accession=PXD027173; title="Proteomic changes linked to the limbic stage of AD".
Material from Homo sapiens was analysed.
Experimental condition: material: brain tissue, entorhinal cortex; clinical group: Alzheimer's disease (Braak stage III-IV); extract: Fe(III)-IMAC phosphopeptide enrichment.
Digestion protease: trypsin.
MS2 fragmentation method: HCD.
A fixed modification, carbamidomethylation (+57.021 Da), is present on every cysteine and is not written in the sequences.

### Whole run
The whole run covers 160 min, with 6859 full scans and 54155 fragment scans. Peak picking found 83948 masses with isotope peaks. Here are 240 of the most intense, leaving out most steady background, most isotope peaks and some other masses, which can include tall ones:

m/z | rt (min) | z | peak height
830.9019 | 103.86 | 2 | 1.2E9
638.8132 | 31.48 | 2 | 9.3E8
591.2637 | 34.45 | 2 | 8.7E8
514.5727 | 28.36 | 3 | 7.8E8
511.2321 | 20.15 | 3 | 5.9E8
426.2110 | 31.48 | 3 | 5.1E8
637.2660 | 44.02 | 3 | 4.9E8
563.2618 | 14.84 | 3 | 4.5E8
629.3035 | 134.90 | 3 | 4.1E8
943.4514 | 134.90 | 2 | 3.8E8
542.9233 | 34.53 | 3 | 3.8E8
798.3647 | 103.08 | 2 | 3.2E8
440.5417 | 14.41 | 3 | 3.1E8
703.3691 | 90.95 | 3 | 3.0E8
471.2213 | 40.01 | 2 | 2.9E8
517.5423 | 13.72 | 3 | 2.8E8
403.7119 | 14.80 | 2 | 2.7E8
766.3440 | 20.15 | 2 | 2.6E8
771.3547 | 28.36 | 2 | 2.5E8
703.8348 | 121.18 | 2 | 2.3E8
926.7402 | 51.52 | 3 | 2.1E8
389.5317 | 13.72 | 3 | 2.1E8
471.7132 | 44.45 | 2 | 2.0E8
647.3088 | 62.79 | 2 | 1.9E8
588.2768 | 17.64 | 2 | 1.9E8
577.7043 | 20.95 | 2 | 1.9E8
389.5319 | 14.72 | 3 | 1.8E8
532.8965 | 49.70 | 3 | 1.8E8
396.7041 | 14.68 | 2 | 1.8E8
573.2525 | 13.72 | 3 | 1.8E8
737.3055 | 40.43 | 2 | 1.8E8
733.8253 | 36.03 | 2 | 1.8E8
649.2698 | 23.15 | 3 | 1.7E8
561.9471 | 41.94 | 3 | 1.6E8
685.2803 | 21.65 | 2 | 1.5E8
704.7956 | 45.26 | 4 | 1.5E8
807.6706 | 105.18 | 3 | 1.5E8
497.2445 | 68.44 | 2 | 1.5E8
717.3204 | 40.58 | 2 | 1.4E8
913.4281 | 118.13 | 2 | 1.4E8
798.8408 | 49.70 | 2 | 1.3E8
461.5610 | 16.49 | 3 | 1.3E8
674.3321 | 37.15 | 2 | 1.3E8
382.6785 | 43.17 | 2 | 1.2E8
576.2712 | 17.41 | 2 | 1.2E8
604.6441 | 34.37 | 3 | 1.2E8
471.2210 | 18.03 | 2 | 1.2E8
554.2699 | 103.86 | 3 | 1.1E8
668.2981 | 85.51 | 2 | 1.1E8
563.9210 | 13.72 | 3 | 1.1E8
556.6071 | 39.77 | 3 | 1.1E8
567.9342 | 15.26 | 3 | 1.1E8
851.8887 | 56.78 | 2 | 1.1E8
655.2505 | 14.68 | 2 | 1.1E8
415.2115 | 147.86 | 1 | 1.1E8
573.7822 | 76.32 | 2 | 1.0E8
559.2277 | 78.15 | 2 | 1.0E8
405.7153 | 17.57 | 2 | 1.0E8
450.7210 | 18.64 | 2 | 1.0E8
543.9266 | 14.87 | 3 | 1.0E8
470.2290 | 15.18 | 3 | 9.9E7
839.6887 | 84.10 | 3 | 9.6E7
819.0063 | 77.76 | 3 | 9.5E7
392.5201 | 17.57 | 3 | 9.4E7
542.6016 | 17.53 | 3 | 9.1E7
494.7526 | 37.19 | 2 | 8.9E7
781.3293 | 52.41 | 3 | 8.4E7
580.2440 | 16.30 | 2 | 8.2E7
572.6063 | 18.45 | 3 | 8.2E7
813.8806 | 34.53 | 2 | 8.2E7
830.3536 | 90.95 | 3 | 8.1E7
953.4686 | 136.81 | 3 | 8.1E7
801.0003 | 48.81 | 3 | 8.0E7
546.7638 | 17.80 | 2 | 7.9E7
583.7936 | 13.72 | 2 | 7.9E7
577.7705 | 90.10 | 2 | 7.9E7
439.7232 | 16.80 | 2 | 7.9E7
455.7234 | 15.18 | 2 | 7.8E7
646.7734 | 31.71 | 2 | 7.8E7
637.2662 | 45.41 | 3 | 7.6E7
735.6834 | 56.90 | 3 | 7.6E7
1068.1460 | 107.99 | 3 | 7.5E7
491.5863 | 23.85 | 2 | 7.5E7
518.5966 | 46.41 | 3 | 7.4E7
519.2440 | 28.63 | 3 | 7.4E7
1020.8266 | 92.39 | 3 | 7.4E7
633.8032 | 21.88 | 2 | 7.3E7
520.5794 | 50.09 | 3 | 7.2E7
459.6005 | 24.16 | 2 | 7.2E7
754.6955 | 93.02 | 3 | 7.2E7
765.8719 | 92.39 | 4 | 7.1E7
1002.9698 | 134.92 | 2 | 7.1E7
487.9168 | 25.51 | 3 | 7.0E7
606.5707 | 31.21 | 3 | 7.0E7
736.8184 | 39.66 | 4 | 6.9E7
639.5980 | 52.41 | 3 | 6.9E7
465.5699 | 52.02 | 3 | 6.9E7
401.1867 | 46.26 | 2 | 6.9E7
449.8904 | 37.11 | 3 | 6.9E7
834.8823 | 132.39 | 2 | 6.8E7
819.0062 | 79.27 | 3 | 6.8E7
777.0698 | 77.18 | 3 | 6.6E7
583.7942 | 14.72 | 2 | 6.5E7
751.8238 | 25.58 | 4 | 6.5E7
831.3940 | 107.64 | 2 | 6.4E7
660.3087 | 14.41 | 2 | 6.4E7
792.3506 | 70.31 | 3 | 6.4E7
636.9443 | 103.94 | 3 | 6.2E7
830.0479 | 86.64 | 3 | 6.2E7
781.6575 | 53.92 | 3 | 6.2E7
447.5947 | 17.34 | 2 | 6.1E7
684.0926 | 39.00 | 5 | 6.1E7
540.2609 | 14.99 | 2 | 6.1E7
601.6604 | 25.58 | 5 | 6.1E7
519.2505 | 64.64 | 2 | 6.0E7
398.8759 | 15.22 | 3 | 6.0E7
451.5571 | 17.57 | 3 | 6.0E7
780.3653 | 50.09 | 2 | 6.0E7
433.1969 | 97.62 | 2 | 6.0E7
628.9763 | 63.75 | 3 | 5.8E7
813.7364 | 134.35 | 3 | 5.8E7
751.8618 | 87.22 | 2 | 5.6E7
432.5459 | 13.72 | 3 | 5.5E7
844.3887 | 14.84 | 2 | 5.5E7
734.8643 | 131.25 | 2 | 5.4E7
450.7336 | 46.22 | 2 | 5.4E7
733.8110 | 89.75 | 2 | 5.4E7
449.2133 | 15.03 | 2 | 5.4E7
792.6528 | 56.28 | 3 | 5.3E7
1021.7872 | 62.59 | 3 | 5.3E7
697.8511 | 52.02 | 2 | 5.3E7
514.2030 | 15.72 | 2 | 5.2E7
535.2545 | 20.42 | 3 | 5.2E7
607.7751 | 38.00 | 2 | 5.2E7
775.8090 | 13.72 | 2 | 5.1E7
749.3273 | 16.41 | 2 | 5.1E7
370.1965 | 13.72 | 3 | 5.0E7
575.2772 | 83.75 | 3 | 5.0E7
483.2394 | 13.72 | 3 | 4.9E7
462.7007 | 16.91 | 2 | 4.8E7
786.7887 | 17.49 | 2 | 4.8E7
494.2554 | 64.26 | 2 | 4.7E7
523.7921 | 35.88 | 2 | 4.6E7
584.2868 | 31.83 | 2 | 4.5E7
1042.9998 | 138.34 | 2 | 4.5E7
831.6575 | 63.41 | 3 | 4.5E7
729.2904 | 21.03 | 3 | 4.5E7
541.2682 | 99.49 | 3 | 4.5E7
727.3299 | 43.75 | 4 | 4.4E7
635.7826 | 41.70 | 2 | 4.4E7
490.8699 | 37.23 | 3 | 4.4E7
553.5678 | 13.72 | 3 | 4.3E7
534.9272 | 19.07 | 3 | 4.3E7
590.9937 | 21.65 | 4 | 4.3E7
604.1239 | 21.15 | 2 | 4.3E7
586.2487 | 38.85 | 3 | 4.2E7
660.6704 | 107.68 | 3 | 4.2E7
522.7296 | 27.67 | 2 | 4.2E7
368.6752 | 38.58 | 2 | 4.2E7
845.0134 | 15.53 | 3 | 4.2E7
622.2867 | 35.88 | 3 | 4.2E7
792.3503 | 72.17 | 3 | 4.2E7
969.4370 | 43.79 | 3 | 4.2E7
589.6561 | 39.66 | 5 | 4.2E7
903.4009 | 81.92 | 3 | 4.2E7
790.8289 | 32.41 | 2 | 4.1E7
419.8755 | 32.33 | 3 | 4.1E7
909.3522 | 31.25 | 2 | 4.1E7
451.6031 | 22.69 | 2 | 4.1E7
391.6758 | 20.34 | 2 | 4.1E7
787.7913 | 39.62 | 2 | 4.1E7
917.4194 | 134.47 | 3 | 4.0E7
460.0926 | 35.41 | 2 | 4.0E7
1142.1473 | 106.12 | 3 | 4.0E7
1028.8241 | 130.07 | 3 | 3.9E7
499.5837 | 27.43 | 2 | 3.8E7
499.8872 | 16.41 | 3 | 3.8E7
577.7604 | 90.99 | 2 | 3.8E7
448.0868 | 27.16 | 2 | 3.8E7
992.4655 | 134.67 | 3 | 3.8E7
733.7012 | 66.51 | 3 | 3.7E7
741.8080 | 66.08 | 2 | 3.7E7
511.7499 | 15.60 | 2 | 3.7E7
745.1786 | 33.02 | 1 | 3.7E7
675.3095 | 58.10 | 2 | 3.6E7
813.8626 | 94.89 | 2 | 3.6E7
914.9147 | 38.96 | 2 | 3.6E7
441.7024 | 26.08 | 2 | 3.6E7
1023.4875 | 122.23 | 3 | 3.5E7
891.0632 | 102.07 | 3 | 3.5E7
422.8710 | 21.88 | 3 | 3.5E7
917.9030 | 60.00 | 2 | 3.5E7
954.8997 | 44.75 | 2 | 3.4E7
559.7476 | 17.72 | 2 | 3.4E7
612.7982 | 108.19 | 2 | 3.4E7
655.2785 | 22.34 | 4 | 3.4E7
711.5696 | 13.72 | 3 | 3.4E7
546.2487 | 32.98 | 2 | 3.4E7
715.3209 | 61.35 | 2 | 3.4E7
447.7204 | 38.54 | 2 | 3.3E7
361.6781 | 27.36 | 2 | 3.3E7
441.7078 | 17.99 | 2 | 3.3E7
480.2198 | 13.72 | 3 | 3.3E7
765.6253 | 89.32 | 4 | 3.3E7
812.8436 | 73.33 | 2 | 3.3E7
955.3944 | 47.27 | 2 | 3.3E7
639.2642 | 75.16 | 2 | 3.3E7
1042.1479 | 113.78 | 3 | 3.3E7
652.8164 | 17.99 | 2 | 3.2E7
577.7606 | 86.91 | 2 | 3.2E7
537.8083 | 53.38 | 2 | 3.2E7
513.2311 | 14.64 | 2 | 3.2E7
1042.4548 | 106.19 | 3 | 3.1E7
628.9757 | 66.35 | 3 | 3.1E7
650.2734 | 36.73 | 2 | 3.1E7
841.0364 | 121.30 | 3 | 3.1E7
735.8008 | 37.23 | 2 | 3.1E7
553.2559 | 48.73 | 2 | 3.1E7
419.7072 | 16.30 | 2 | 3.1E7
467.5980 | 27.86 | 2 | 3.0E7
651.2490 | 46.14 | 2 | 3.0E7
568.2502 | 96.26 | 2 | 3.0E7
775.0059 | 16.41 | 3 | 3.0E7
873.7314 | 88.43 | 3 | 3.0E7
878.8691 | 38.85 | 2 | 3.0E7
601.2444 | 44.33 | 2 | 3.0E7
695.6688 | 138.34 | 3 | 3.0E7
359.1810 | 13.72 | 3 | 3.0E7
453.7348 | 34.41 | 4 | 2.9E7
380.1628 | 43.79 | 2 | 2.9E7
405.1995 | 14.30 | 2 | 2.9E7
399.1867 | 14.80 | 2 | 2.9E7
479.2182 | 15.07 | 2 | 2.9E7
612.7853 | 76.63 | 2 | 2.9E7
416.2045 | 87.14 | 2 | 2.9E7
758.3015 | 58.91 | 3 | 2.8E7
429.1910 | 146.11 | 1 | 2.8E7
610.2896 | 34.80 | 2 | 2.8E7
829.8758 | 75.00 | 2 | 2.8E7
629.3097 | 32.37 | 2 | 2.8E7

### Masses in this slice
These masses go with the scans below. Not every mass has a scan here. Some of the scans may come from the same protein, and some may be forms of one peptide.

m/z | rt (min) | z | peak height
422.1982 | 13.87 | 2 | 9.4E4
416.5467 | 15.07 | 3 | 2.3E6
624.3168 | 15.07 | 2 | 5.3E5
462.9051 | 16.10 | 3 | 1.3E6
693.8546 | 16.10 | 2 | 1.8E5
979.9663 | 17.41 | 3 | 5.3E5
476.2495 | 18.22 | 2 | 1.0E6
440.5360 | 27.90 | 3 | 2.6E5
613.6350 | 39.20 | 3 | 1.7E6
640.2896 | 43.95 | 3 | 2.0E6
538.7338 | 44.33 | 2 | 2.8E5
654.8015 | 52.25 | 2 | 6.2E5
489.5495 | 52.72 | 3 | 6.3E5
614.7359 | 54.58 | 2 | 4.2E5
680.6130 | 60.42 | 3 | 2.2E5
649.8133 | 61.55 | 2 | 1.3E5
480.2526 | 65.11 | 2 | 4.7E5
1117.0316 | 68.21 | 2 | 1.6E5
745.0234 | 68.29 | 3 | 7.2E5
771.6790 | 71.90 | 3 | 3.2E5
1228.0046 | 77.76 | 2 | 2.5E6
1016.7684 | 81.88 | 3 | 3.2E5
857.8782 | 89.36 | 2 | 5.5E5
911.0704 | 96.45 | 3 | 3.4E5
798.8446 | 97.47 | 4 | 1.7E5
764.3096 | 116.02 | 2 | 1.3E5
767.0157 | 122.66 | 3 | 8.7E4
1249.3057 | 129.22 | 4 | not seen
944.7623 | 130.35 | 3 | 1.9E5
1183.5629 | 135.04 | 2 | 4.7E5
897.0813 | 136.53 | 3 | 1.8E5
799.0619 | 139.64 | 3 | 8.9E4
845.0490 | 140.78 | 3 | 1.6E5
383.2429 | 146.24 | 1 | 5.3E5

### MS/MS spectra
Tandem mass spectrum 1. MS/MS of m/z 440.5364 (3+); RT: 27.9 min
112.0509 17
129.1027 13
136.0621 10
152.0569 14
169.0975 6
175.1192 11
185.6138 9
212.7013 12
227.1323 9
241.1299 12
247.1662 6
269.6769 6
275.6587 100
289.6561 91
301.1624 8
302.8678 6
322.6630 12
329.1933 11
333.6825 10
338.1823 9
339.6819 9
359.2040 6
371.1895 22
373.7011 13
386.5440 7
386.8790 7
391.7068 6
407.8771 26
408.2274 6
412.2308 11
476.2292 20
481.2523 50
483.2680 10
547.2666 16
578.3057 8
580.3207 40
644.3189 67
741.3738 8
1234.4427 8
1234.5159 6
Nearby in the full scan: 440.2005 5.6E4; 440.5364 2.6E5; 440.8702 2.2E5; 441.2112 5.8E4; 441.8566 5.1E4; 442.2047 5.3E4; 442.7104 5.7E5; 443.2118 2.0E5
Rank 1: SRGPT[+79.9663]PPAM[+15.9949]GPR [probable, 90%]; S[+79.9663]RGPTPPAM[+15.9949]GPR [unlikely, 10%]
These differ only in where the modification sits.
Protein: MAP7 domain-containing protein 1 (MAP7D1, Q3KQU3)
Labelled peaks under the best match:
289.6561 b6-98^2
644.3189 y6
481.2523 b5-98
580.3207 y6-64
407.8771 precursor-98^3
371.1895 y7^2
476.2292 y4
547.2666 y5
373.7011 b8-98^2
322.6630 y6^2
241.1299 b5-98^2
329.1933 y3
412.2308 y4-64
175.1192 y1
483.2680 y5-64
338.1823 b7-98^2
741.3738 y7
301.1624 b3
578.3057 b6-98
169.0975 int PA

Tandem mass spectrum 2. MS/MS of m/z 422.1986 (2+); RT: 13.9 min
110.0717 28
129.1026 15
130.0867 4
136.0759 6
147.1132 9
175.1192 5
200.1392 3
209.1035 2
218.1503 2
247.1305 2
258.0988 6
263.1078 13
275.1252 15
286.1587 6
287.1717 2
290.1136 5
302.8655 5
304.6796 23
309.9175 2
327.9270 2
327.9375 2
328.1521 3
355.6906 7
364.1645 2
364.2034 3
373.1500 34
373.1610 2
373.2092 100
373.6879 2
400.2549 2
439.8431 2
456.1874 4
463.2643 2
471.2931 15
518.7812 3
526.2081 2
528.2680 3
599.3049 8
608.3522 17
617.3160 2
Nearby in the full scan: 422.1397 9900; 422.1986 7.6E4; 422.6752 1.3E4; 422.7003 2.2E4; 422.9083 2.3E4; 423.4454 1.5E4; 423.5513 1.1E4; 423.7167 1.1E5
Rank 1: HHAIS[+79.9663]AK [confident, 99%]
Protein: Calnexin (CANX, P27824)
Labelled peaks:
373.2092 precursor-98^2
110.0717 imm(H)
304.6796 y6-98^2
608.3522 y6-98
129.1026 y1-18
471.2931 y5-98
275.1252 b2
147.1132 y1
599.3049 b6-98
130.0867 y1-17
528.2680 b5-98
328.1521 b3-18
200.1392 y2-18
247.1305 a2
218.1503 y2
400.2549 y4-98
209.1035 int HA
287.1717 y3-98

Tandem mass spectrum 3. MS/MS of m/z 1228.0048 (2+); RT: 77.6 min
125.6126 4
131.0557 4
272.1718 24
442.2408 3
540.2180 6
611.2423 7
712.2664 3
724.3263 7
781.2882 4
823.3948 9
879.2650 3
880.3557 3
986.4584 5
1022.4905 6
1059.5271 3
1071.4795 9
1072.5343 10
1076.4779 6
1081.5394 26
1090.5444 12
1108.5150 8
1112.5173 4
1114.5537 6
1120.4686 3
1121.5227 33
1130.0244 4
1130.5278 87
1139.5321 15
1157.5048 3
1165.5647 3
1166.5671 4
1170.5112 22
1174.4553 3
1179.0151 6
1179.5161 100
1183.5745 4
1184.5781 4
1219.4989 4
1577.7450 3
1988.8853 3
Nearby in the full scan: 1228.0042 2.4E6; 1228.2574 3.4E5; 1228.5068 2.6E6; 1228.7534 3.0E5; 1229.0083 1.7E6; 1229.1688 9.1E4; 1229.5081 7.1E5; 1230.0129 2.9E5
Rank 1: unidentified

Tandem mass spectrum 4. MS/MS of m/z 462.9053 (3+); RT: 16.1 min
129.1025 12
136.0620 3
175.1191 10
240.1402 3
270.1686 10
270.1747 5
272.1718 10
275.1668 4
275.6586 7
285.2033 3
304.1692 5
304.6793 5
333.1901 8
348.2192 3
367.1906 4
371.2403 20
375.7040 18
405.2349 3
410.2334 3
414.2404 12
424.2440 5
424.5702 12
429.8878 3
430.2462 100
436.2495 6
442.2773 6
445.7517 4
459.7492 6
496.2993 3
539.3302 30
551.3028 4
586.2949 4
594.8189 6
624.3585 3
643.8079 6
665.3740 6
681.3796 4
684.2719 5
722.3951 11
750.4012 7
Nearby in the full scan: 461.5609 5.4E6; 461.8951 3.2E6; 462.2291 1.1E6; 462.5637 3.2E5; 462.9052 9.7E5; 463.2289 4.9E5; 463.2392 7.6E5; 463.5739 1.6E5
Rank 1: RKPNAGGS[+79.9663]PAPVR [confident, 99%]
Protein: MAP7 domain-containing protein 1 (MAP7D1, Q3KQU3)
Labelled peaks:
430.2462 precursor-98^3
539.3302 y5
371.2403 y3
375.7040 b8-98^2
722.3951 y8-98
270.1686 y5^2
175.1191 y1
333.1901 y7-98^2
275.6586 b5-17^2
750.4012 b8-98
442.2773 y4
665.3740 y7-98
459.7492 b10-98^2
304.1692 b6-17^2
304.6793 y6-98^2
275.1668 b5-18^2
681.3796 b7
496.2993 b4
285.2033 b2
240.1402 b4-17^2
624.3585 b6

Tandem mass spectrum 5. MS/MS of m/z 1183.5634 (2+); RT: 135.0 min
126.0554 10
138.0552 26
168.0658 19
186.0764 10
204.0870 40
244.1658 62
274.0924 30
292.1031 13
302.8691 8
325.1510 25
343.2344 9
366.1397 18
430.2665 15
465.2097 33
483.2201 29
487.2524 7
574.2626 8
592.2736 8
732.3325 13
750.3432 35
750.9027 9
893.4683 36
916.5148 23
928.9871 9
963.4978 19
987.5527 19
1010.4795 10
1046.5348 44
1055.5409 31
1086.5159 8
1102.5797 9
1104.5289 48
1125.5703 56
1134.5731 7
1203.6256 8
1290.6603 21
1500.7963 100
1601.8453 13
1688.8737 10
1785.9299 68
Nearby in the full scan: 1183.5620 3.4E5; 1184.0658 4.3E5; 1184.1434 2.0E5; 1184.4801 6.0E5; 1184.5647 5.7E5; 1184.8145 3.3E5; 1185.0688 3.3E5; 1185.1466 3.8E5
Rank 1: SAPSS[+79.9663]APSTPLSTDAPEFLSVPK [likely, 70%]; SAPS[+79.9663]SAPSTPLSTDAPEFLSVPK [unlikely, 30%]
These differ only in where the modification sits.
Protein: Cytoplasmic phosphatidylinositol transfer protein 1 (PITPNC1, Q9UKF7)
Labelled peaks under the best match:
1500.7963 y14
1785.9299 y17
244.1658 y2
1104.5289 y21^2
893.4683 y17^2
1055.5409 y21-98^2
483.2201 b6-98
325.1510 b4-18
916.5148 y8
1290.6603 y12
963.4978 y19-98^2
987.5527 y9
430.2665 y4
1601.8453 y15
1688.8737 y16
750.9027 y14^2
1102.5797 y10
343.2344 y3
928.9871 y18^2
1203.6256 y11
1134.5731 precursor-98^2
487.2524 int PEFL

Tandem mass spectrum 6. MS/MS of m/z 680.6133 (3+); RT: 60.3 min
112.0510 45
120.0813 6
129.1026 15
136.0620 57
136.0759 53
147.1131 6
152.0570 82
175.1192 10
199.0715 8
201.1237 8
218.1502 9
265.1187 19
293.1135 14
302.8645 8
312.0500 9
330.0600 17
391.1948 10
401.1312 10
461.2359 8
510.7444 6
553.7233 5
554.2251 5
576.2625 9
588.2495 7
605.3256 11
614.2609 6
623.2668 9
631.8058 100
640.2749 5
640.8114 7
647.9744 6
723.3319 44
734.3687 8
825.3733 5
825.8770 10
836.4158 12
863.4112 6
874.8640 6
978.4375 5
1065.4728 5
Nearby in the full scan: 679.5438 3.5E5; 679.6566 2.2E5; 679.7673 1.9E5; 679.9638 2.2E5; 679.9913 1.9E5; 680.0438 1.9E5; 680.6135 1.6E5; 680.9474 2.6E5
Rank 1: YEDNKGS[+79.9663]NDTIFDNEAK [likely, 75%]; YEDNKGSNDT[+79.9663]IFDNEAK [unlikely, 10%]
These differ only in where the modification sits.
Protein: Cytoplasmic phosphatidylinositol transfer protein 1 (PITPNC1, Q9UKF7)
Labelled peaks under the best match:
136.0759 imm(Y)
723.3319 y6
265.1187 a2
129.1026 y1-18
293.1135 b2
836.4158 y7
825.8770 y15-98^2 iso1
218.1502 y2
576.2625 y5
461.2359 y4
201.1237 y2-17
147.1131 y1
120.0813 imm(F)
554.2251 b10-98^2 iso1
553.7233 b10-98^2
825.3733 y15-98^2

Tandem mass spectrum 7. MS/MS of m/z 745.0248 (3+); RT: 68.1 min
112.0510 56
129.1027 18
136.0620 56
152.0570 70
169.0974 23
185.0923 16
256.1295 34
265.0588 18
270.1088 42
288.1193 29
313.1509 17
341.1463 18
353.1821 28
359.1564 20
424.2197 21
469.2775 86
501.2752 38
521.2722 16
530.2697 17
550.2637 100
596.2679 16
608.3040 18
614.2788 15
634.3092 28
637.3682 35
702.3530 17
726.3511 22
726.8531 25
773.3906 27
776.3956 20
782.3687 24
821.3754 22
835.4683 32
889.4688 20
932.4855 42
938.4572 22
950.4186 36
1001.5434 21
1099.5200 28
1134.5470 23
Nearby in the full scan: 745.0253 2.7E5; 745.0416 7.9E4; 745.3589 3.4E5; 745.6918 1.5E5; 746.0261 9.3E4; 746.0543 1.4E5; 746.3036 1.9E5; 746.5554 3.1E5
Rank 1: ESAAPASPAPSPAPS[+79.9663]PTPAPPQK [probable, 85%]
Protein: MAP7 domain-containing protein 1 (MAP7D1, Q3KQU3)
Labelled peaks:
550.2637 y10^2
469.2775 y4
270.1088 b3-18
501.2752 y10-98^2
637.3682 y6
256.1295 int PAS
835.4683 y8
288.1193 b3
353.1821 int PASP
1099.5200 y10
634.3092 y12^2
726.8531 y14^2 iso1
782.3687 b9
1134.5470 b13
169.0974 int AP
726.3511 y14^2
424.2197 int PASPA
1001.5434 y10-98
359.1564 b4
129.1027 y1-18
341.1463 b4-18
265.0588 int PS[+79.9663]
521.2722 int PASPAP
185.0923 int SP
596.2679 b7-18
614.2788 b7

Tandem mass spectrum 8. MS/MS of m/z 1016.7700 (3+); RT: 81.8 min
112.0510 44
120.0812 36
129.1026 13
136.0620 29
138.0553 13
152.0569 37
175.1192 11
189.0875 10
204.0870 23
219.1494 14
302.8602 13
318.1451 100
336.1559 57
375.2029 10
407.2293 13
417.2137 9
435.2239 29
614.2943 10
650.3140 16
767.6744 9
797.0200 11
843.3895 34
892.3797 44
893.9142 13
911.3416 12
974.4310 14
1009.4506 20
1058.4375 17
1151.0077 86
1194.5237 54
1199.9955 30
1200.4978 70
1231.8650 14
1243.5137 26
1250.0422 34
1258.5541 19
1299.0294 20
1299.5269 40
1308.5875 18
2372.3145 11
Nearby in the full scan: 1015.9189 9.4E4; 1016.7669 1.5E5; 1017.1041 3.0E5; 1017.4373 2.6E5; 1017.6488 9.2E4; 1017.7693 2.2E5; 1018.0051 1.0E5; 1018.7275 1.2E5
Rank 1: STFVQSPADACTPPDTSSASEDEGS[+79.9663]LRR [unlikely, 20%]; STFVQSPADACTPPDTSSAS[+79.9663]EDEGSLRR [unlikely, 20%]; STFVQSPADACTPPDTSS[+79.9663]ASEDEGSLRR [unlikely, 20%]; STFVQSPADACTPPDTS[+79.9663]SASEDEGSLRR [unlikely, 20%]
These differ only in where the modification sits.
Protein: Disco-interacting protein 2 homolog B (DIP2B, Q9P265), if the peptide is right
Labelled peaks under the best match:
318.1451 b3-18
1151.0077 y22-98^2
1200.4978 y22^2 iso1
336.1559 b3
1194.5237 y23-98^2
892.3797 y16^2
1299.5269 y24-17^2 iso1
120.0812 imm(F)
843.3895 y16-98^2
1199.9955 y22^2
435.2239 b4
1243.5137 y23^2
1009.4506 y19-98^2
1299.0294 y24-17^2
1258.5541 y24-98^2
1058.4375 y19^2
650.3140 b6
893.9142 y17-98^2
407.2293 a4
175.1192 y1
375.2029 int FVQ
189.0875 b2
417.2137 b4-18

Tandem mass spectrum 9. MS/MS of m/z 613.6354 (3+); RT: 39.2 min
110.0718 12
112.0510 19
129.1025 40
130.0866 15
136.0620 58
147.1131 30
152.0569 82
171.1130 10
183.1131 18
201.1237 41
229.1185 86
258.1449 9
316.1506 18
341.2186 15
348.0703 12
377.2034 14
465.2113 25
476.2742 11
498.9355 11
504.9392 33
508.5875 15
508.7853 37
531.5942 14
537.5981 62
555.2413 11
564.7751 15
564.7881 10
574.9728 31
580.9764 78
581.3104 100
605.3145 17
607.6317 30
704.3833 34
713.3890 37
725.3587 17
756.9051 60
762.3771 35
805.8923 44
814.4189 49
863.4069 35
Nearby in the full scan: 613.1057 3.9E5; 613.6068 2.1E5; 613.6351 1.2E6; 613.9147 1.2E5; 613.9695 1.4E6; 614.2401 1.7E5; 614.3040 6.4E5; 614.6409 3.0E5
Rank 1: LDSPSRS[+79.9663]PSKVEVTEK [likely, 80%]; LDSPS[+79.9663]RSPSKVEVTEK [unlikely, 15%]
These differ only in where the modification sits.
Protein: Phospholipid transfer protein C2CD2L (C2CD2L, O14523)
Labelled peaks under the best match:
581.3104 precursor-98^3 iso1
229.1185 b2
580.9764 precursor-98^3
537.5981 y14^3
756.9051 y14-98^2
814.4189 y15-98^2
805.8923 y14^2
201.1237 a2
129.1025 y1-18
713.3890 y13-98^2
508.7853 y9^2
762.3771 y13^2
863.4069 y15^2
704.3833 y6
607.6317 precursor-18^3
147.1131 y1
316.1506 b3
725.3587 b7-98
605.3145 y5
508.5875 y13^3
130.0866 y1-17
377.2034 y3
476.2742 y4
258.1449 y2-18

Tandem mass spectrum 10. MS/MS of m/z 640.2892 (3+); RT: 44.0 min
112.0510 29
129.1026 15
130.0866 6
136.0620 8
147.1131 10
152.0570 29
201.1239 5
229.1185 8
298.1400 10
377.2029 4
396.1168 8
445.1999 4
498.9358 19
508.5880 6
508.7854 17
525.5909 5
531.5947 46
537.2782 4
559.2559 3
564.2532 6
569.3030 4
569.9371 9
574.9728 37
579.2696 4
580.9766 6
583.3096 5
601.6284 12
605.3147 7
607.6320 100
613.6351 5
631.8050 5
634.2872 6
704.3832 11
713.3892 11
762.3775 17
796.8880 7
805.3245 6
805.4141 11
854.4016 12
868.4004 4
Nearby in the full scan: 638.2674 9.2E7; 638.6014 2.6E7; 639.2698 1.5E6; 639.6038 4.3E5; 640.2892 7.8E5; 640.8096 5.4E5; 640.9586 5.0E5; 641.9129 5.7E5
Rank 1: LDS[+79.9663]PSRS[+79.9663]PSKVEVTEK [likely, 80%]; LDS[+79.9663]PS[+79.9663]RSPSKVEVTEK [unlikely, 15%]
These differ only in where the modification sits.
Protein: Phospholipid transfer protein C2CD2L (C2CD2L, O14523)
Labelled peaks under the best match:
607.6320 precursor-98^3
508.7854 y9^2
762.3775 y13^2
129.1026 y1-18
854.4016 y15-98^2
704.3832 y6
713.3892 y13-98^2
298.1400 b3-98
147.1131 y1
229.1185 b2
396.1168 b3
605.3147 y5
796.8880 y14-98^2
508.5880 y13^3
805.3245 b7-98
130.0866 y1-17
634.2872 precursor-18^3
564.2532 y14^3
201.1239 a2
377.2029 y3
559.2559 b10-98^2

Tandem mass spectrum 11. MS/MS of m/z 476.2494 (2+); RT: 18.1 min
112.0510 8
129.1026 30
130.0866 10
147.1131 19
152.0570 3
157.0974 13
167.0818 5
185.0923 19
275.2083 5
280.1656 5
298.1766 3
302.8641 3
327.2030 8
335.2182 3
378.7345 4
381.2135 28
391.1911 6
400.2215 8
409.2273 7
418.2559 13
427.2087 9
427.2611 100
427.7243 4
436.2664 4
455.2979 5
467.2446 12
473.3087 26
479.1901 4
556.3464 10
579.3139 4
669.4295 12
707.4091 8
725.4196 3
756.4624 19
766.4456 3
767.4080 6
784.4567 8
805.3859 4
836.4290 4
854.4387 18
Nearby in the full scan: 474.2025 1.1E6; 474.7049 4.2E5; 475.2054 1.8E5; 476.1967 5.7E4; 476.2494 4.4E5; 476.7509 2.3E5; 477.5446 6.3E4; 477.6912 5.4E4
Rank 1: PSIT[+79.9663]PTKK [confident, 99%]
Protein: Phospholipid transfer protein C2CD2L (C2CD2L, O14523)
Labelled peaks:
427.2611 precursor-98^2
129.1026 y1-18
381.2135 b4-98
473.3087 y4
756.4624 y7-98
185.0923 b2
147.1131 y1
854.4387 y7
157.0974 a2
467.2446 precursor-18^2
669.4295 y6-98
130.0866 y1-17
556.3464 y5-98
327.2030 int PTK
707.4091 b7-98
767.4080 y6
455.2979 y4-18
280.1656 b3-18
275.2083 y2
167.0818 b2-18
427.7243 y7^2
378.7345 y7-98^2
479.1901 b4
579.3139 b6-98
836.4290 y7-18
805.3859 b7
335.2182 y6-98^2
298.1766 b3

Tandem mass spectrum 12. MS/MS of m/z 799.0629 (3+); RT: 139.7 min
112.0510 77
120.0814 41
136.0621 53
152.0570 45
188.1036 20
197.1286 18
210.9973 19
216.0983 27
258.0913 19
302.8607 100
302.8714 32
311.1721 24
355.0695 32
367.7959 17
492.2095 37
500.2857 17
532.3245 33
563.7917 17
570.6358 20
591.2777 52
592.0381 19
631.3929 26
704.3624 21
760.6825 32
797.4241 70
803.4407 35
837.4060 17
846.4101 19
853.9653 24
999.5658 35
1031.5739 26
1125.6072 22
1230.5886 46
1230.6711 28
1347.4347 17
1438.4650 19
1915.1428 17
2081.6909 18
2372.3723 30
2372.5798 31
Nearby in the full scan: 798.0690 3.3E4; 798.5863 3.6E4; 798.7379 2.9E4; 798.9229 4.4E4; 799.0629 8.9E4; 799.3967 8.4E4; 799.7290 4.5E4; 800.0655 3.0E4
Rank 1: NTFEVIPVNSAGS[+79.9663]PVGDVPFIR [probable, 85%]; NTFEVIPVNS[+79.9663]AGSPVGDVPFIR [unlikely, 5%]
These differ only in where the modification sits.
Protein: Disco-interacting protein 2 homolog B (DIP2B, Q9P265)
Labelled peaks under the best match:
797.4241 y16-98^2
591.2777 b5
120.0814 imm(F)
492.2095 b4
803.4407 y7
999.5658 y9
532.3245 y4
216.0983 b2
631.3929 y5
311.1721 int PVN
853.9653 y17-98^2
1125.6072 y11-98
704.3624 b6
188.1036 a2
846.4101 y16^2
837.4060 y16-18^2
500.2857 y9^2

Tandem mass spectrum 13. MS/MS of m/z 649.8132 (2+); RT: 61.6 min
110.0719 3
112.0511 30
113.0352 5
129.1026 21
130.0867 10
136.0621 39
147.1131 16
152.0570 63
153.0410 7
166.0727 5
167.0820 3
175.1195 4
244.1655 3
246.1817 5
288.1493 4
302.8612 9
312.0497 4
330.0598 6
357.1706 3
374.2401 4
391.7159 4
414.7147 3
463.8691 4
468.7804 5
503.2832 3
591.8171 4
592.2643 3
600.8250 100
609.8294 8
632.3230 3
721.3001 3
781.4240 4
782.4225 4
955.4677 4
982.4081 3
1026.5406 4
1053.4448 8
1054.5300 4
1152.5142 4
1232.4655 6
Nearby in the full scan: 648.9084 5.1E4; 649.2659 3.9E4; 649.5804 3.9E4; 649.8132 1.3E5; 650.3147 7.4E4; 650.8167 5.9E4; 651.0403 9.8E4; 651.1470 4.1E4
Rank 1: RMS[+79.9663]LVEEGAVK [confident, 99%]
Protein: Glycogen phosphorylase, muscle form (PYGM, P11217)
Labelled peaks:
600.8250 precursor-98^2
129.1026 y1-18
147.1131 y1
130.0867 y1-17
1053.4448 b9
246.1817 y2
1054.5300 b10-98
955.4677 b9-98
374.2401 y4
1152.5142 b10
288.1493 b2
982.4081 b8
357.1706 b3-98
503.2832 y5
632.3230 y6

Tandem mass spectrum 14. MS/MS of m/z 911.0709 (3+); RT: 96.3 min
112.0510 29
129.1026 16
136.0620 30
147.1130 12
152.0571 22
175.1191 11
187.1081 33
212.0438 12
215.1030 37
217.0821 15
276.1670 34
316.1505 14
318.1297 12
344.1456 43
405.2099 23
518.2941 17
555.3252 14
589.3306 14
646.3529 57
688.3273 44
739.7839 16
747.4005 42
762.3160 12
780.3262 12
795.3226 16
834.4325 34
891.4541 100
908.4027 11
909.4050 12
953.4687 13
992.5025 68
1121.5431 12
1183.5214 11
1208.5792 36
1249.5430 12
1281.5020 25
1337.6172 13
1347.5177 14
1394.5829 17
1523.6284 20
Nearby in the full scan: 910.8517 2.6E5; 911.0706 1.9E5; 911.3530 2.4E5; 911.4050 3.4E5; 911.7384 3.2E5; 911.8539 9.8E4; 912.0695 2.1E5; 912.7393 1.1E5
Rank 1: SDISERPS[+79.9663]VDDIESETGSTGALETR [probable, 95%]
Protein: Phospholipid transfer protein C2CD2L (C2CD2L, O14523)
Labelled peaks:
891.4541 y9
992.5025 y10
646.3529 y6
688.3273 b6
344.1456 int DDI
747.4005 y7
215.1030 int VD
1208.5792 y12
834.4325 y8
276.1670 y2
187.1081 int VD-28
1281.5020 b11
405.2099 y3
1523.6284 b13
518.2941 y4
1394.5829 b12
217.0821 int SE
316.1505 b3
589.3306 y5
1337.6172 y13
953.4687 b9-98
318.1297 int SET
1121.5431 y11
762.3160 b13^2
175.1191 y1
1183.5214 b11-98

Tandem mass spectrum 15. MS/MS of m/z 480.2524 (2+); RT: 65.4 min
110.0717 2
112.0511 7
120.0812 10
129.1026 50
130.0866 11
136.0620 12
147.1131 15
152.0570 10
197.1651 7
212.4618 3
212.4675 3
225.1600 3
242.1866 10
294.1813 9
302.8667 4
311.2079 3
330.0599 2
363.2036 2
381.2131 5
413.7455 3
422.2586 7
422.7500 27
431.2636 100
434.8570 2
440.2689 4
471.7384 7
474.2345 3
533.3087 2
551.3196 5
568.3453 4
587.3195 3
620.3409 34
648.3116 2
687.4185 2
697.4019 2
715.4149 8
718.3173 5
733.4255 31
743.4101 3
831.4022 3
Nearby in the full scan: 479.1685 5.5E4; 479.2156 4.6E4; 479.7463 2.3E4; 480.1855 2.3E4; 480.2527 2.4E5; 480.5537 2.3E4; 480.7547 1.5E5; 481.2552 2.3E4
Rank 1: KLS[+79.9663]GLSFK [confident, 99%]
Protein: MARCKS-related protein (MARCKSL1, P49006)
Labelled peaks:
431.2636 precursor-98^2
129.1026 y1-18
620.3409 y6-98
733.4255 y7-98
147.1131 y1
130.0866 y1-17
120.0812 imm(F)
242.1866 b2
294.1813 y2
715.4149 b7-98
471.7384 precursor-17^2
551.3196 y5
718.3173 y6
381.2131 y3
568.3453 b6-98
311.2079 b3-98
225.1600 b2-17
831.4022 y7
533.3087 y5-18
363.2036 y3-18
648.3116 b6-18

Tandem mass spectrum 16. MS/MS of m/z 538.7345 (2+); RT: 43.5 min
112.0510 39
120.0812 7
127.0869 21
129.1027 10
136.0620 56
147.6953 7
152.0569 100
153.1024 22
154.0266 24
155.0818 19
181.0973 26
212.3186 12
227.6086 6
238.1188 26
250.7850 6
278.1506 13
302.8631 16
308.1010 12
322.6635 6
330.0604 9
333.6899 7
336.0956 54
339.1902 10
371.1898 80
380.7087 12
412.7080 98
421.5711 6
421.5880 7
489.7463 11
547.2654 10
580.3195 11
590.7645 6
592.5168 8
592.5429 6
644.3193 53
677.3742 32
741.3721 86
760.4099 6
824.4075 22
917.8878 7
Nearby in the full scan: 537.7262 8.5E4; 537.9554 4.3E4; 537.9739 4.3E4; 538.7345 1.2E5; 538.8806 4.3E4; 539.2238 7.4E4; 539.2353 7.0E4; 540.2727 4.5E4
Relative to scan 1, the neutral mass is about 243.13 Da lighter. Shared peaks include scan 1's y5, y6, y6^2, y7 and y7^2.
Rank 1: GPT[+79.9663]PPAM[+15.9949]GPR [likely, 65%]
Protein: MAP7 domain-containing protein 1 (MAP7D1, Q3KQU3), if the peptide is right
Labelled peaks:
412.7080 y8-98^2
741.3721 y7
371.1898 y7^2
336.0956 b3
644.3193 y6
677.3742 y7-64
238.1188 b3-98
824.4075 y8-98
127.0869 a2
155.0818 b2
308.1010 a3
489.7463 precursor-98^2
580.3195 y6-64
339.1902 y7-64^2
547.2654 y5
322.6635 y6^2

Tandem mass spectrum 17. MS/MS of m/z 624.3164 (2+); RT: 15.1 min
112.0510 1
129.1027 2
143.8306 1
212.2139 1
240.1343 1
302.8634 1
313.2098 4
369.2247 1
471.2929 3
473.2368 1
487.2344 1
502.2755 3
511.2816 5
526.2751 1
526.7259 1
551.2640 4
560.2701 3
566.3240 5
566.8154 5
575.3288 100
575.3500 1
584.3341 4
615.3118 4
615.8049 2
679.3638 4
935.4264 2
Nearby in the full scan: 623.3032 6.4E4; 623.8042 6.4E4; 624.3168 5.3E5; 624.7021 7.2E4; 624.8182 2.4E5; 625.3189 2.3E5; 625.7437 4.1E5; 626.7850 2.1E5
Rank 1: RRPEAS[+79.9663]PVQK [probable, 90%]
Protein: MAP7 domain-containing protein 1 (MAP7D1, Q3KQU3)
Labelled peaks:
575.3288 precursor-98^2
551.2640 b9^2
615.3118 precursor-18^2
679.3638 b6-98
313.2098 b2
471.2929 y4
502.2755 b9-98^2
129.1027 y1-18
935.4264 y8
615.8049 precursor-17^2
487.2344 b8^2

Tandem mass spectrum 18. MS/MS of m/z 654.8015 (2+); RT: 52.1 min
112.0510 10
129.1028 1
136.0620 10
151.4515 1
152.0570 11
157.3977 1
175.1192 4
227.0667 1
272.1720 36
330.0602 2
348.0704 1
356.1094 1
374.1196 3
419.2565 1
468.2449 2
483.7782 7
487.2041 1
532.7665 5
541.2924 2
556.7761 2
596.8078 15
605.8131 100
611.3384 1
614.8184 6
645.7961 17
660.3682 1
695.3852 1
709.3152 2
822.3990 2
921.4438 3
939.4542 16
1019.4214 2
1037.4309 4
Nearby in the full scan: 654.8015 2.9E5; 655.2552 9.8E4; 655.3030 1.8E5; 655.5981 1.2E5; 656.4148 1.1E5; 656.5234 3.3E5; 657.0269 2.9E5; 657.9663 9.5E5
Rank 1: EDEILNRS[+79.9663]PR [confident, 99%]
Protein: Calnexin (CANX, P27824)
Labelled peaks:
605.8131 precursor-98^2
272.1720 y2
645.7961 precursor-18^2
939.4542 b8-98
483.7782 y8-98^2
532.7665 y8^2
175.1192 y1
1037.4309 b8
374.1196 b3
1019.4214 b8-18
468.2449 y7^2
541.2924 y9-98^2
822.3990 y6
709.3152 y5
419.2565 y7-98^2
356.1094 b3-18
227.0667 b2-18
611.3384 y5-98
487.2041 b4

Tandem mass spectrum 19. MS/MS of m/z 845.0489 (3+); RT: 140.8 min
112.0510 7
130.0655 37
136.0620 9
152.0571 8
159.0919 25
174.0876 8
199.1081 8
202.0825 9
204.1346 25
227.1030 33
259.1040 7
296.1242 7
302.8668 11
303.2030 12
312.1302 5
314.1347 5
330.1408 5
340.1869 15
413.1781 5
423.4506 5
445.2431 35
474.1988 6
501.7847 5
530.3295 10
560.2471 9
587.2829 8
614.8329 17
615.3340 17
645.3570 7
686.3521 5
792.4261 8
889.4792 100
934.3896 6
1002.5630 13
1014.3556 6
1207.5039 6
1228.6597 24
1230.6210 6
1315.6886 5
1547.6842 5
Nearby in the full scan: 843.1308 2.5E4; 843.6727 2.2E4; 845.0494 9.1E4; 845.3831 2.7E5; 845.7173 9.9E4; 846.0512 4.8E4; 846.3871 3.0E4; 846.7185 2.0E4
Rank 1: NSGAT[+79.9663]FTEGSWSPELPFDNIVGK [unlikely, 35%]; NSGATFTEGS[+79.9663]WSPELPFDNIVGK [unlikely, 30%]; NSGATFT[+79.9663]EGSWSPELPFDNIVGK [unlikely, 25%]
These differ only in where the modification sits.
Protein: Adenylate cyclase type 8 (ADCY8, P40145)
Labelled peaks under the best match:
889.4792 y8
445.2431 y8^2
227.1030 int PE
204.1346 y2
159.0919 imm(W)
1228.6597 y11
615.3340 y11^2 iso1
614.8329 y11^2
340.1869 int PEL
1002.5630 y9
303.2030 y3
530.3295 y5
202.0825 b2
560.2471 b6-98
174.0876 a2
199.1081 int PE-28
587.2829 int PFDNI
792.4261 y7
259.1040 b3
645.3570 y6
296.1242 int SPE-18
1014.3556 b10-18
474.1988 int PFDN
934.3896 b10-98
1207.5039 b12-98
501.7847 y9^2
312.1302 b4-18
330.1408 b4
1315.6886 y12
314.1347 int SPE
413.1781 b5-98
686.3521 int PFDNIV

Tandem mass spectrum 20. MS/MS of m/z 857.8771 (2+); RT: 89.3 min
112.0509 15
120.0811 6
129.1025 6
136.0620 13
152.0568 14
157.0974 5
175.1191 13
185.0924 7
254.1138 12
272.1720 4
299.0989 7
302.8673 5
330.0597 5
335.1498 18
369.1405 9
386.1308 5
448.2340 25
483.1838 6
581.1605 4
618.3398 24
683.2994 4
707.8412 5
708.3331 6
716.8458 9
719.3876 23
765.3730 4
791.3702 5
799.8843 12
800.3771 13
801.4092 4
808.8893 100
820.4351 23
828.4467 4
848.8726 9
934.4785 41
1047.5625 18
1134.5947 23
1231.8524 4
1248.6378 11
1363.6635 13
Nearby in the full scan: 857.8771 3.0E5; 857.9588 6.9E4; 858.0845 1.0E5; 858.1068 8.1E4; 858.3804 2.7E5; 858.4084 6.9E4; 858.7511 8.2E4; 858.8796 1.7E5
Rank 1: SPS[+79.9663]DNSLNTTGIICR [confident, 99%]
Protein: Trafficking protein particle complex subunit 10 (TRAPPC10, P48553)
Labelled peaks:
808.8893 precursor-98^2
934.4785 y8
448.2340 y3
618.3398 y5
820.4351 y7
719.3876 y6
1134.5947 y10
1047.5625 y9
335.1498 y2
1363.6635 y12
175.1191 y1
254.1138 b3-98
1248.6378 y11
369.1405 b4-98
716.8458 y13-98^2
848.8726 precursor-18^2
185.0924 b2
483.1838 b5-98
157.0974 a2
765.3730 y14-98^2
581.1605 b5
683.2994 b7-98

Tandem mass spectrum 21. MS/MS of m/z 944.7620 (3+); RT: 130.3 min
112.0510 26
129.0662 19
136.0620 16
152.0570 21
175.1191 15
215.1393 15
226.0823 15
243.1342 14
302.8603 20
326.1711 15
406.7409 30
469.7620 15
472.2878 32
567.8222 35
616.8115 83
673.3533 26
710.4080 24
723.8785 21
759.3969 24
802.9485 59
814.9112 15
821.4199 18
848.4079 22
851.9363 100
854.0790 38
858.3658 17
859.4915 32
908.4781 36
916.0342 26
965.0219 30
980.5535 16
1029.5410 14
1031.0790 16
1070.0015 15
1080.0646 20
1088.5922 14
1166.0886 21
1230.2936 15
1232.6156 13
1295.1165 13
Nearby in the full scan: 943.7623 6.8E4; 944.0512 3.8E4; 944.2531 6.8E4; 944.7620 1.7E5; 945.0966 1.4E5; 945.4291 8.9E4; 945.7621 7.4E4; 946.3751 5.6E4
Rank 1: SS[+79.9663]SCGDTELLGQATLPVGS[+79.9663]PSRPLSR [possible, 45%]; S[+79.9663]SSCGDTELLGQATLPVGS[+79.9663]PSRPLSR [unlikely, 25%]; SSS[+79.9663]CGDTELLGQATLPVGS[+79.9663]PSRPLSR [unlikely, 25%]
These differ only in where the modification sits.
Protein: Phospholipid transfer protein C2CD2L (C2CD2L, O14523)
Labelled peaks under the best match:
851.9363 y16^2
616.8115 y11^2
802.9485 y16-98^2
908.4781 y17^2
567.8222 y11-98^2
472.2878 y4
859.4915 y17-98^2
406.7409 y7^2
965.0219 y18^2
673.3533 y12^2
916.0342 y18-98^2
759.3969 y14^2
710.4080 y14-98^2
1166.0886 y22^2
723.8785 y13^2
1080.0646 y20^2
980.5535 y19-98^2
1031.0790 y20-98^2
814.9112 y15-17^2
469.7620 y9-98^2
215.1393 int TL
175.1191 y1
1088.5922 y21-98^2
1029.5410 y19^2
243.1342 int EL
1232.6156 y11

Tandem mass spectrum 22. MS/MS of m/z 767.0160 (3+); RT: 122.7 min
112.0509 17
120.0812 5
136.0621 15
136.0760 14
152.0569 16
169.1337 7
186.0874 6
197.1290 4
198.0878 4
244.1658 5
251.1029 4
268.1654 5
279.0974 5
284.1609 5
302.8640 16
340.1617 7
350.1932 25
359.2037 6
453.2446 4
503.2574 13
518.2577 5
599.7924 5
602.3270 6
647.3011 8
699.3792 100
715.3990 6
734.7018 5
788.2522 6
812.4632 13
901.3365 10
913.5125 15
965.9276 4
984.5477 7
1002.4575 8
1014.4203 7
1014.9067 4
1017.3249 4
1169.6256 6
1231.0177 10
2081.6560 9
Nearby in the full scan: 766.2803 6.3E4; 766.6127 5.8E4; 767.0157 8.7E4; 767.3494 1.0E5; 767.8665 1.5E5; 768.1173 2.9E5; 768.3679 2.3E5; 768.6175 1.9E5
Rank 1: S[+79.9663]SSCGDTELLGQATLPVGSPSR [unlikely, 25%]; SS[+79.9663]SCGDTELLGQATLPVGSPSR [unlikely, 25%]; SSS[+79.9663]CGDTELLGQATLPVGSPSR [unlikely, 20%]; SSSCGDT[+79.9663]ELLGQATLPVGSPSR [unlikely, 15%]
These differ only in where the modification sits.
Protein: Phospholipid transfer protein C2CD2L (C2CD2L, O14523)
Labelled peaks under the best match:
699.3792 y7
350.1932 y7^2
913.5125 y9
812.4632 y8
503.2574 y5
984.5477 y10
169.1337 int PV-28
602.3270 y6
1169.6256 y12
359.2037 y3
186.0874 int GQ
197.1290 int PV
1017.3249 b9

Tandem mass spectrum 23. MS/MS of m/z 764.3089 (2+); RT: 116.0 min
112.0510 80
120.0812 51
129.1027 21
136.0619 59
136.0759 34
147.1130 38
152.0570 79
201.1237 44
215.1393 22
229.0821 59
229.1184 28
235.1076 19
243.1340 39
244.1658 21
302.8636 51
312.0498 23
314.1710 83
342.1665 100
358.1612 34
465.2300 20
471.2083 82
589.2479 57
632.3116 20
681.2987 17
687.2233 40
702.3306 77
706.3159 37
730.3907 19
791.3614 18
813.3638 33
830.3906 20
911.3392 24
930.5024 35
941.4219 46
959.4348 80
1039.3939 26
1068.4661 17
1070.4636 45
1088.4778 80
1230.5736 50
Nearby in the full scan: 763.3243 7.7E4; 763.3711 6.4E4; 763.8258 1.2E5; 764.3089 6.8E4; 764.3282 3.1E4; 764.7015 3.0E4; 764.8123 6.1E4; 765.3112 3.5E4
Rank 1: [+42.0106]-ADLEEQLS[+79.9663]DEEK [confident, 99%]
Protein: F-actin-capping protein subunit alpha-2 (CAPZA2, P47755)
Labelled peaks:
342.1665 b3
314.1710 a3
471.2083 b4
959.4348 y8-98
1088.4778 y9-98
702.3306 y6-98
229.0821 b2
589.2479 y5-98
201.1237 int DL-28
687.2233 y5
243.1340 int LE
147.1130 y1
358.1612 int DLE
229.1184 int DL
1039.3939 y8-18
911.3392 y7-17
215.1393 int LE-28
129.1027 y1-18
830.3906 y7-98

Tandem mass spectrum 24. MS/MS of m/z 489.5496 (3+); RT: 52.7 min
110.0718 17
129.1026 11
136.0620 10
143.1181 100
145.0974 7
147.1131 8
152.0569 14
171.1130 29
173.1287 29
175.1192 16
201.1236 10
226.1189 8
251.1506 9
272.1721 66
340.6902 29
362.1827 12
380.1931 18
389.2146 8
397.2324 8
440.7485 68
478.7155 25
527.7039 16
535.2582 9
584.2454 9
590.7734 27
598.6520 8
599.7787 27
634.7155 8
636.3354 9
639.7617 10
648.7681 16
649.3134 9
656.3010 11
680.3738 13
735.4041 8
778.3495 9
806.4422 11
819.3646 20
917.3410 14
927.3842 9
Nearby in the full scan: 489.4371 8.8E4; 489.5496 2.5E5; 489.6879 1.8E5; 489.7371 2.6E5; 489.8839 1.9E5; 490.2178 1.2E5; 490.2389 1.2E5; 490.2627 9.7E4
Rank 1: AVELHYEEGS[+79.9663]PR [confident, 99%]
Protein: Phospholipid transfer protein C2CD2L (C2CD2L, O14523)
Labelled peaks:
143.1181 a2
272.1721 y2
171.1130 b2
599.7787 y10-98^2
478.7155 y8-98^2
819.3646 y7-98
380.1931 int ELH
110.0718 imm(H)
648.7681 y10^2
527.7039 y8^2
175.1192 y1
917.3410 y7
362.1827 int ELH-18
656.3010 y6-98
639.7617 y10-18^2
649.3134 y11-98^2
584.2454 y9^2
251.1506 int LH
535.2582 y9-98^2

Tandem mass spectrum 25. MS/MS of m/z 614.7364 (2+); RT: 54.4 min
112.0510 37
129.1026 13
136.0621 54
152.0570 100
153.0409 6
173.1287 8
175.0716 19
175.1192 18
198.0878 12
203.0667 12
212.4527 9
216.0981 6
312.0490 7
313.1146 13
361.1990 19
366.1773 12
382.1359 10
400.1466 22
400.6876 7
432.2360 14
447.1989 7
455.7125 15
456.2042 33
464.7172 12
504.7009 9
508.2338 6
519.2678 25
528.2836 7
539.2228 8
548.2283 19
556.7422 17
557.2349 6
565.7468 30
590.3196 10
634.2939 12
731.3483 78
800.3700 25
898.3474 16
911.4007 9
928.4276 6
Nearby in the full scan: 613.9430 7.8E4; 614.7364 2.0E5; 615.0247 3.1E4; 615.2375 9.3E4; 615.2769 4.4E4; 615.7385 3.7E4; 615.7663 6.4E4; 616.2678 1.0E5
Rank 1: DSQS[+79.9663]PDSAWR [confident, 99%]
Protein: Isoform 11 of Sorbin and SH3 domain-containing protein 2 (SORBS2, O94875-11) (or a close relative)
Labelled peaks:
731.3483 y6
565.7468 precursor-98^2
800.3700 y7-98
519.2678 y4
400.1466 b4-98
175.0716 a2
361.1990 y2
175.1192 y1
898.3474 y7
432.2360 y3
313.1146 b3-18
198.0878 int SQ-18
634.2939 y5
366.1773 y6^2
464.7172 y8-98^2
203.0667 b2
504.7009 y8-18^2
400.6876 y7-98^2
928.4276 y8-98
216.0981 int SQ
508.2338 y9-98^2
557.2349 int PDSAW

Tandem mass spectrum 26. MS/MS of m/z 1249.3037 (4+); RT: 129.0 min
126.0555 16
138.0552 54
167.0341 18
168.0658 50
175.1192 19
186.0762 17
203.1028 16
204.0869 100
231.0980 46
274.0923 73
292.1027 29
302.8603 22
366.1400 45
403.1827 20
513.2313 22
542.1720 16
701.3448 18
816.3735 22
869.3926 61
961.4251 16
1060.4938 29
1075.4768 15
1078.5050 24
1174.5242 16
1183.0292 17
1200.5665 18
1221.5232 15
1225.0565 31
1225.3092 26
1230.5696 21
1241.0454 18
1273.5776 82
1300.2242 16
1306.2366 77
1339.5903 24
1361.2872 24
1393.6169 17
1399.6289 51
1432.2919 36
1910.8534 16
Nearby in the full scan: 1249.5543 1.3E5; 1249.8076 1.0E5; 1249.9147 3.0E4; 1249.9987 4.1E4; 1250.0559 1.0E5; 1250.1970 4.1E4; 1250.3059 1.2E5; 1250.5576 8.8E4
Rank 1: no peptide assigned

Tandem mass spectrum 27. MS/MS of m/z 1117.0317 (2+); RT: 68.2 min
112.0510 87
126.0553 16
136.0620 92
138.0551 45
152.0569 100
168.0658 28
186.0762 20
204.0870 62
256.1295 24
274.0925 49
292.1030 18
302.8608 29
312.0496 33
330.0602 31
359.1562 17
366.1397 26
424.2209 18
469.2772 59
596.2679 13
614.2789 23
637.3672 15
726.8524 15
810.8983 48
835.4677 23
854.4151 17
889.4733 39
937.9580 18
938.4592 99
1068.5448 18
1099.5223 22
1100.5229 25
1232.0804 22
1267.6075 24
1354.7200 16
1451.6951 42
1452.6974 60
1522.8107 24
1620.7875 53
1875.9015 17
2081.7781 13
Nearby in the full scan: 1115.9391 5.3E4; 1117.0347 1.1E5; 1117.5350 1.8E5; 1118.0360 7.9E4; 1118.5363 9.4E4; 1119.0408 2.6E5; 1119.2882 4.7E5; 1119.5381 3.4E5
Same neutral mass as scan 7, at another charge and at about the same time. The peaks in common include scan 7's b4, b7, y4, y6, y8 and y10.
Rank 1: ESAAPASPAPSPAPS[+79.9663]PTPAPPQK [probable, 85%]
Protein: MAP7 domain-containing protein 1 (MAP7D1, Q3KQU3)
Labelled peaks:
1452.6974 y14 iso1
469.2772 y4
1451.6951 y14
1100.5229 y10 iso1
1267.6075 y12
614.2789 b7
835.4677 y8
1099.5223 y10
937.9580 y19^2
359.1562 b4
637.3672 y6
596.2679 b7-18

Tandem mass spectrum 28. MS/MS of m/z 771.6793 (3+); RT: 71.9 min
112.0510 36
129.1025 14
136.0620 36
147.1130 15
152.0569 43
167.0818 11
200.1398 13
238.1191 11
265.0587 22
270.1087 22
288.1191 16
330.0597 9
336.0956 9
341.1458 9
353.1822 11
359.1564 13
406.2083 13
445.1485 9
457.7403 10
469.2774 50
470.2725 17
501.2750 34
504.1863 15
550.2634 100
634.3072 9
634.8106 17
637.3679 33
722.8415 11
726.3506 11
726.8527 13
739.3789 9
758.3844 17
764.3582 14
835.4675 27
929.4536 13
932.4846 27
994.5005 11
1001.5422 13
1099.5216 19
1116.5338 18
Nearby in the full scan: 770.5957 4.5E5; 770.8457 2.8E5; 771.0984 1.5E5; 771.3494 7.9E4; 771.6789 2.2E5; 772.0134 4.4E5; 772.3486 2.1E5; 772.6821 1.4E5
Compared with scan 7, the neutral mass is about 79.96 Da heavier. Recurring here: scan 7's b4, y4, y6, y8, y10, y10^2, y12^2 and y14^2.
Rank 1: ESAAPAS[+79.9663]PAPSPAPS[+79.9663]PTPAPPQK [probable, 85%]
Protein: MAP7 domain-containing protein 1 (MAP7D1, Q3KQU3)
Labelled peaks:
550.2634 y10^2
469.2774 y4
501.2750 y10-98^2
637.3679 y6
835.4675 y8
265.0587 int S[+79.9663]P
270.1087 b3-18
1099.5216 y10
1116.5338 b13-98
288.1191 b3
147.1130 y1
504.1863 int PAS[+79.9663]PA
764.3582 b9-98
129.1025 y1-18
1001.5422 y10-98
359.1564 b4
726.8527 y14^2 iso1
726.3506 y14^2
353.1822 int PAPS
336.0956 int PAS[+79.9663]
341.1458 b4-18
634.3072 y12^2

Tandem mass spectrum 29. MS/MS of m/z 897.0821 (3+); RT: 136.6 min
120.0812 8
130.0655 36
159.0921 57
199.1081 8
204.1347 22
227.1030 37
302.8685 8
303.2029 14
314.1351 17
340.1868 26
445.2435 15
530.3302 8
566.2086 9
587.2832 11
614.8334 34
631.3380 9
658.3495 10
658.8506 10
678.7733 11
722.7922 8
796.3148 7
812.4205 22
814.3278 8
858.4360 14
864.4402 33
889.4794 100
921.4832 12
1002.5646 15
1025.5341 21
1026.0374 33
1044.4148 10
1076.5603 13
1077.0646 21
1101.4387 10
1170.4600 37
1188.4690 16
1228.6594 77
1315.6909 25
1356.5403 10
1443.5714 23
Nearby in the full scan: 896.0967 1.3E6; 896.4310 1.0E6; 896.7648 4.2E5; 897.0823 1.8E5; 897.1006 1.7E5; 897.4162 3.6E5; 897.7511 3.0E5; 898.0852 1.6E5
Rank 1: RNS[+79.9663]GATFTEGSWSPELPFDNIVGK [probable, 95%]
Protein: Adenylate cyclase type 8 (ADCY8, P40145)
Labelled peaks:
889.4794 y8
1228.6594 y11
159.0921 imm(W)
1170.4600 b11-18
227.1030 int PE
614.8334 y11^2
340.1868 int PEL
1315.6909 y12
1443.5714 b13-18
204.1347 y2
314.1351 int SPE
1188.4690 b11
445.2435 y8^2
1002.5646 y9
303.2029 y3
587.2832 int PFDNI
678.7733 b12-18^2
1101.4387 b10
658.8506 y12^2 iso1
1044.4148 b9
658.3495 y12^2
1356.5403 b12-18
566.2086 b5
120.0812 imm(F)
814.3278 b7
530.3302 y5
199.1081 int PE-28
796.3148 b7-18

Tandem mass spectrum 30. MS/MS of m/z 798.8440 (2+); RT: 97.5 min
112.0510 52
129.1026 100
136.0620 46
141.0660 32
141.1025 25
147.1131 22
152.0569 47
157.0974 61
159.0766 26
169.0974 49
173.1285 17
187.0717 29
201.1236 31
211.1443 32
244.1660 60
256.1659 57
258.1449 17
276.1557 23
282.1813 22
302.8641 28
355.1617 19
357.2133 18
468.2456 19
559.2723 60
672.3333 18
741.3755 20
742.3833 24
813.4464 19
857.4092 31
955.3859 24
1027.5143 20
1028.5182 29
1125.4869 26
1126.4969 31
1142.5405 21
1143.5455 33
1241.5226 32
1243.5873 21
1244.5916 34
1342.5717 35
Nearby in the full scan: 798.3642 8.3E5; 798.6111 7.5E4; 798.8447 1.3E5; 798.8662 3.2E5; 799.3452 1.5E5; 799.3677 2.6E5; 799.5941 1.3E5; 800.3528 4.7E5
Rank 1: unknown

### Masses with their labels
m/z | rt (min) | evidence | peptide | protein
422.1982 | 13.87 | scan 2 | HHAIS[+79.9663]AK | CANX
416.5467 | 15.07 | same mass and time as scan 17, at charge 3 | RRPEAS[+79.9663]PVQK | MAP7D1
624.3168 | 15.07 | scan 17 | RRPEAS[+79.9663]PVQK | MAP7D1
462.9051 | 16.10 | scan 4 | RKPNAGGS[+79.9663]PAPVR | MAP7D1
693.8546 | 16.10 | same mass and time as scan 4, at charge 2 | RKPNAGGS[+79.9663]PAPVR | MAP7D1
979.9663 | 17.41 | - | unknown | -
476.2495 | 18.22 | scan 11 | PSIT[+79.9663]PTKK | C2CD2L
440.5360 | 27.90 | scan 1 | SRGPT[+79.9663]PPAM[+15.9949]GPR (site uncertain) | MAP7D1
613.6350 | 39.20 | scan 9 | LDSPSRS[+79.9663]PSKVEVTEK (site uncertain) | C2CD2L
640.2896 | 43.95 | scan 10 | LDS[+79.9663]PSRS[+79.9663]PSKVEVTEK (site uncertain) | C2CD2L
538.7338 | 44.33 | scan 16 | GPT[+79.9663]PPAM[+15.9949]GPR (uncertain) | MAP7D1, if the peptide is right
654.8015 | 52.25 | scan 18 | EDEILNRS[+79.9663]PR | CANX
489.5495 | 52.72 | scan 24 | AVELHYEEGS[+79.9663]PR | C2CD2L
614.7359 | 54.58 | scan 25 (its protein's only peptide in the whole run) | DSQS[+79.9663]PDSAWR | SORBS2 (or a close relative) (rests on one peptide)
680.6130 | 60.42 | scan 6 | YEDNKGS[+79.9663]NDTIFDNEAK (site uncertain) | PITPNC1
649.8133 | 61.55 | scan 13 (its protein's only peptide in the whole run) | RMS[+79.9663]LVEEGAVK | PYGM (rests on one peptide)
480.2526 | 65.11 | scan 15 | KLS[+79.9663]GLSFK | MARCKSL1
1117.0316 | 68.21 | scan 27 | ESAAPASPAPSPAPS[+79.9663]PTPAPPQK | MAP7D1
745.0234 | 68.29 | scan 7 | ESAAPASPAPSPAPS[+79.9663]PTPAPPQK | MAP7D1
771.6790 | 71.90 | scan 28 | ESAAPAS[+79.9663]PAPSPAPS[+79.9663]PTPAPPQK | MAP7D1
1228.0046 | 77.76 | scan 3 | unknown | -
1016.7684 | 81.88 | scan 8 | STFVQSPADACTPPDTSSASEDEGS[+79.9663]LRR (only a guess) | DIP2B, if the peptide is right
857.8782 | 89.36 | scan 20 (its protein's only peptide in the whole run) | SPS[+79.9663]DNSLNTTGIICR | TRAPPC10 (rests on one peptide)
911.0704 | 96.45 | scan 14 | SDISERPS[+79.9663]VDDIESETGSTGALETR | C2CD2L
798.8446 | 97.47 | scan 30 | unknown | -
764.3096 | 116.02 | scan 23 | [+42.0106]-ADLEEQLS[+79.9663]DEEK | CAPZA2
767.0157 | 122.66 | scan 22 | S[+79.9663]SSCGDTELLGQATLPVGSPSR (site uncertain) | C2CD2L
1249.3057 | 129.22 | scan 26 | unknown | -
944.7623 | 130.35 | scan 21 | SS[+79.9663]SCGDTELLGQATLPVGS[+79.9663]PSRPLSR (site uncertain) | C2CD2L
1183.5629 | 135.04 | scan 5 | SAPSS[+79.9663]APSTPLSTDAPEFLSVPK (site uncertain) | PITPNC1
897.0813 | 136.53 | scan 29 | RNS[+79.9663]GATFTEGSWSPELPFDNIVGK | ADCY8
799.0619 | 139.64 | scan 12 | NTFEVIPVNSAGS[+79.9663]PVGDVPFIR (site uncertain) | DIP2B
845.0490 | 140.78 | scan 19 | NSGAT[+79.9663]FTEGSWSPELPFDNIVGK (site uncertain) | ADCY8
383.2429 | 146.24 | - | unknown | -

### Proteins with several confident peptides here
- Scans 1, 4, 7, 17, 27 and 28: 4 peptides of MAP7 domain-containing protein 1 (MAP7D1, Q3KQU3). These scans cover residues 93-104, 392-414 and 538-560 of its 841 residues. Scan 16 may belong here too.
- Scans 2 and 18: 2 peptides of Calnexin (CANX, P27824). These scans cover residues 128-134 and 576-585 of its 592 residues.
- Scans 5 and 6: 2 peptides of Cytoplasmic phosphatidylinositol transfer protein 1 (PITPNC1, Q9UKF7). These scans cover residues 113-129 and 270-292 of its 332 residues.
- Scans 9, 10, 11, 14, 21, 22 and 24: 6 peptides of Phospholipid transfer protein C2CD2L (C2CD2L, O14523). These scans cover residues 356-381, 402-413, 425-432, 462-477 and 606-630 of its 706 residues.
- Scans 19 and 29: 2 peptides of Adenylate cyclase type 8 (ADCY8, P40145). These scans cover residues 612-635 of its 1251 residues.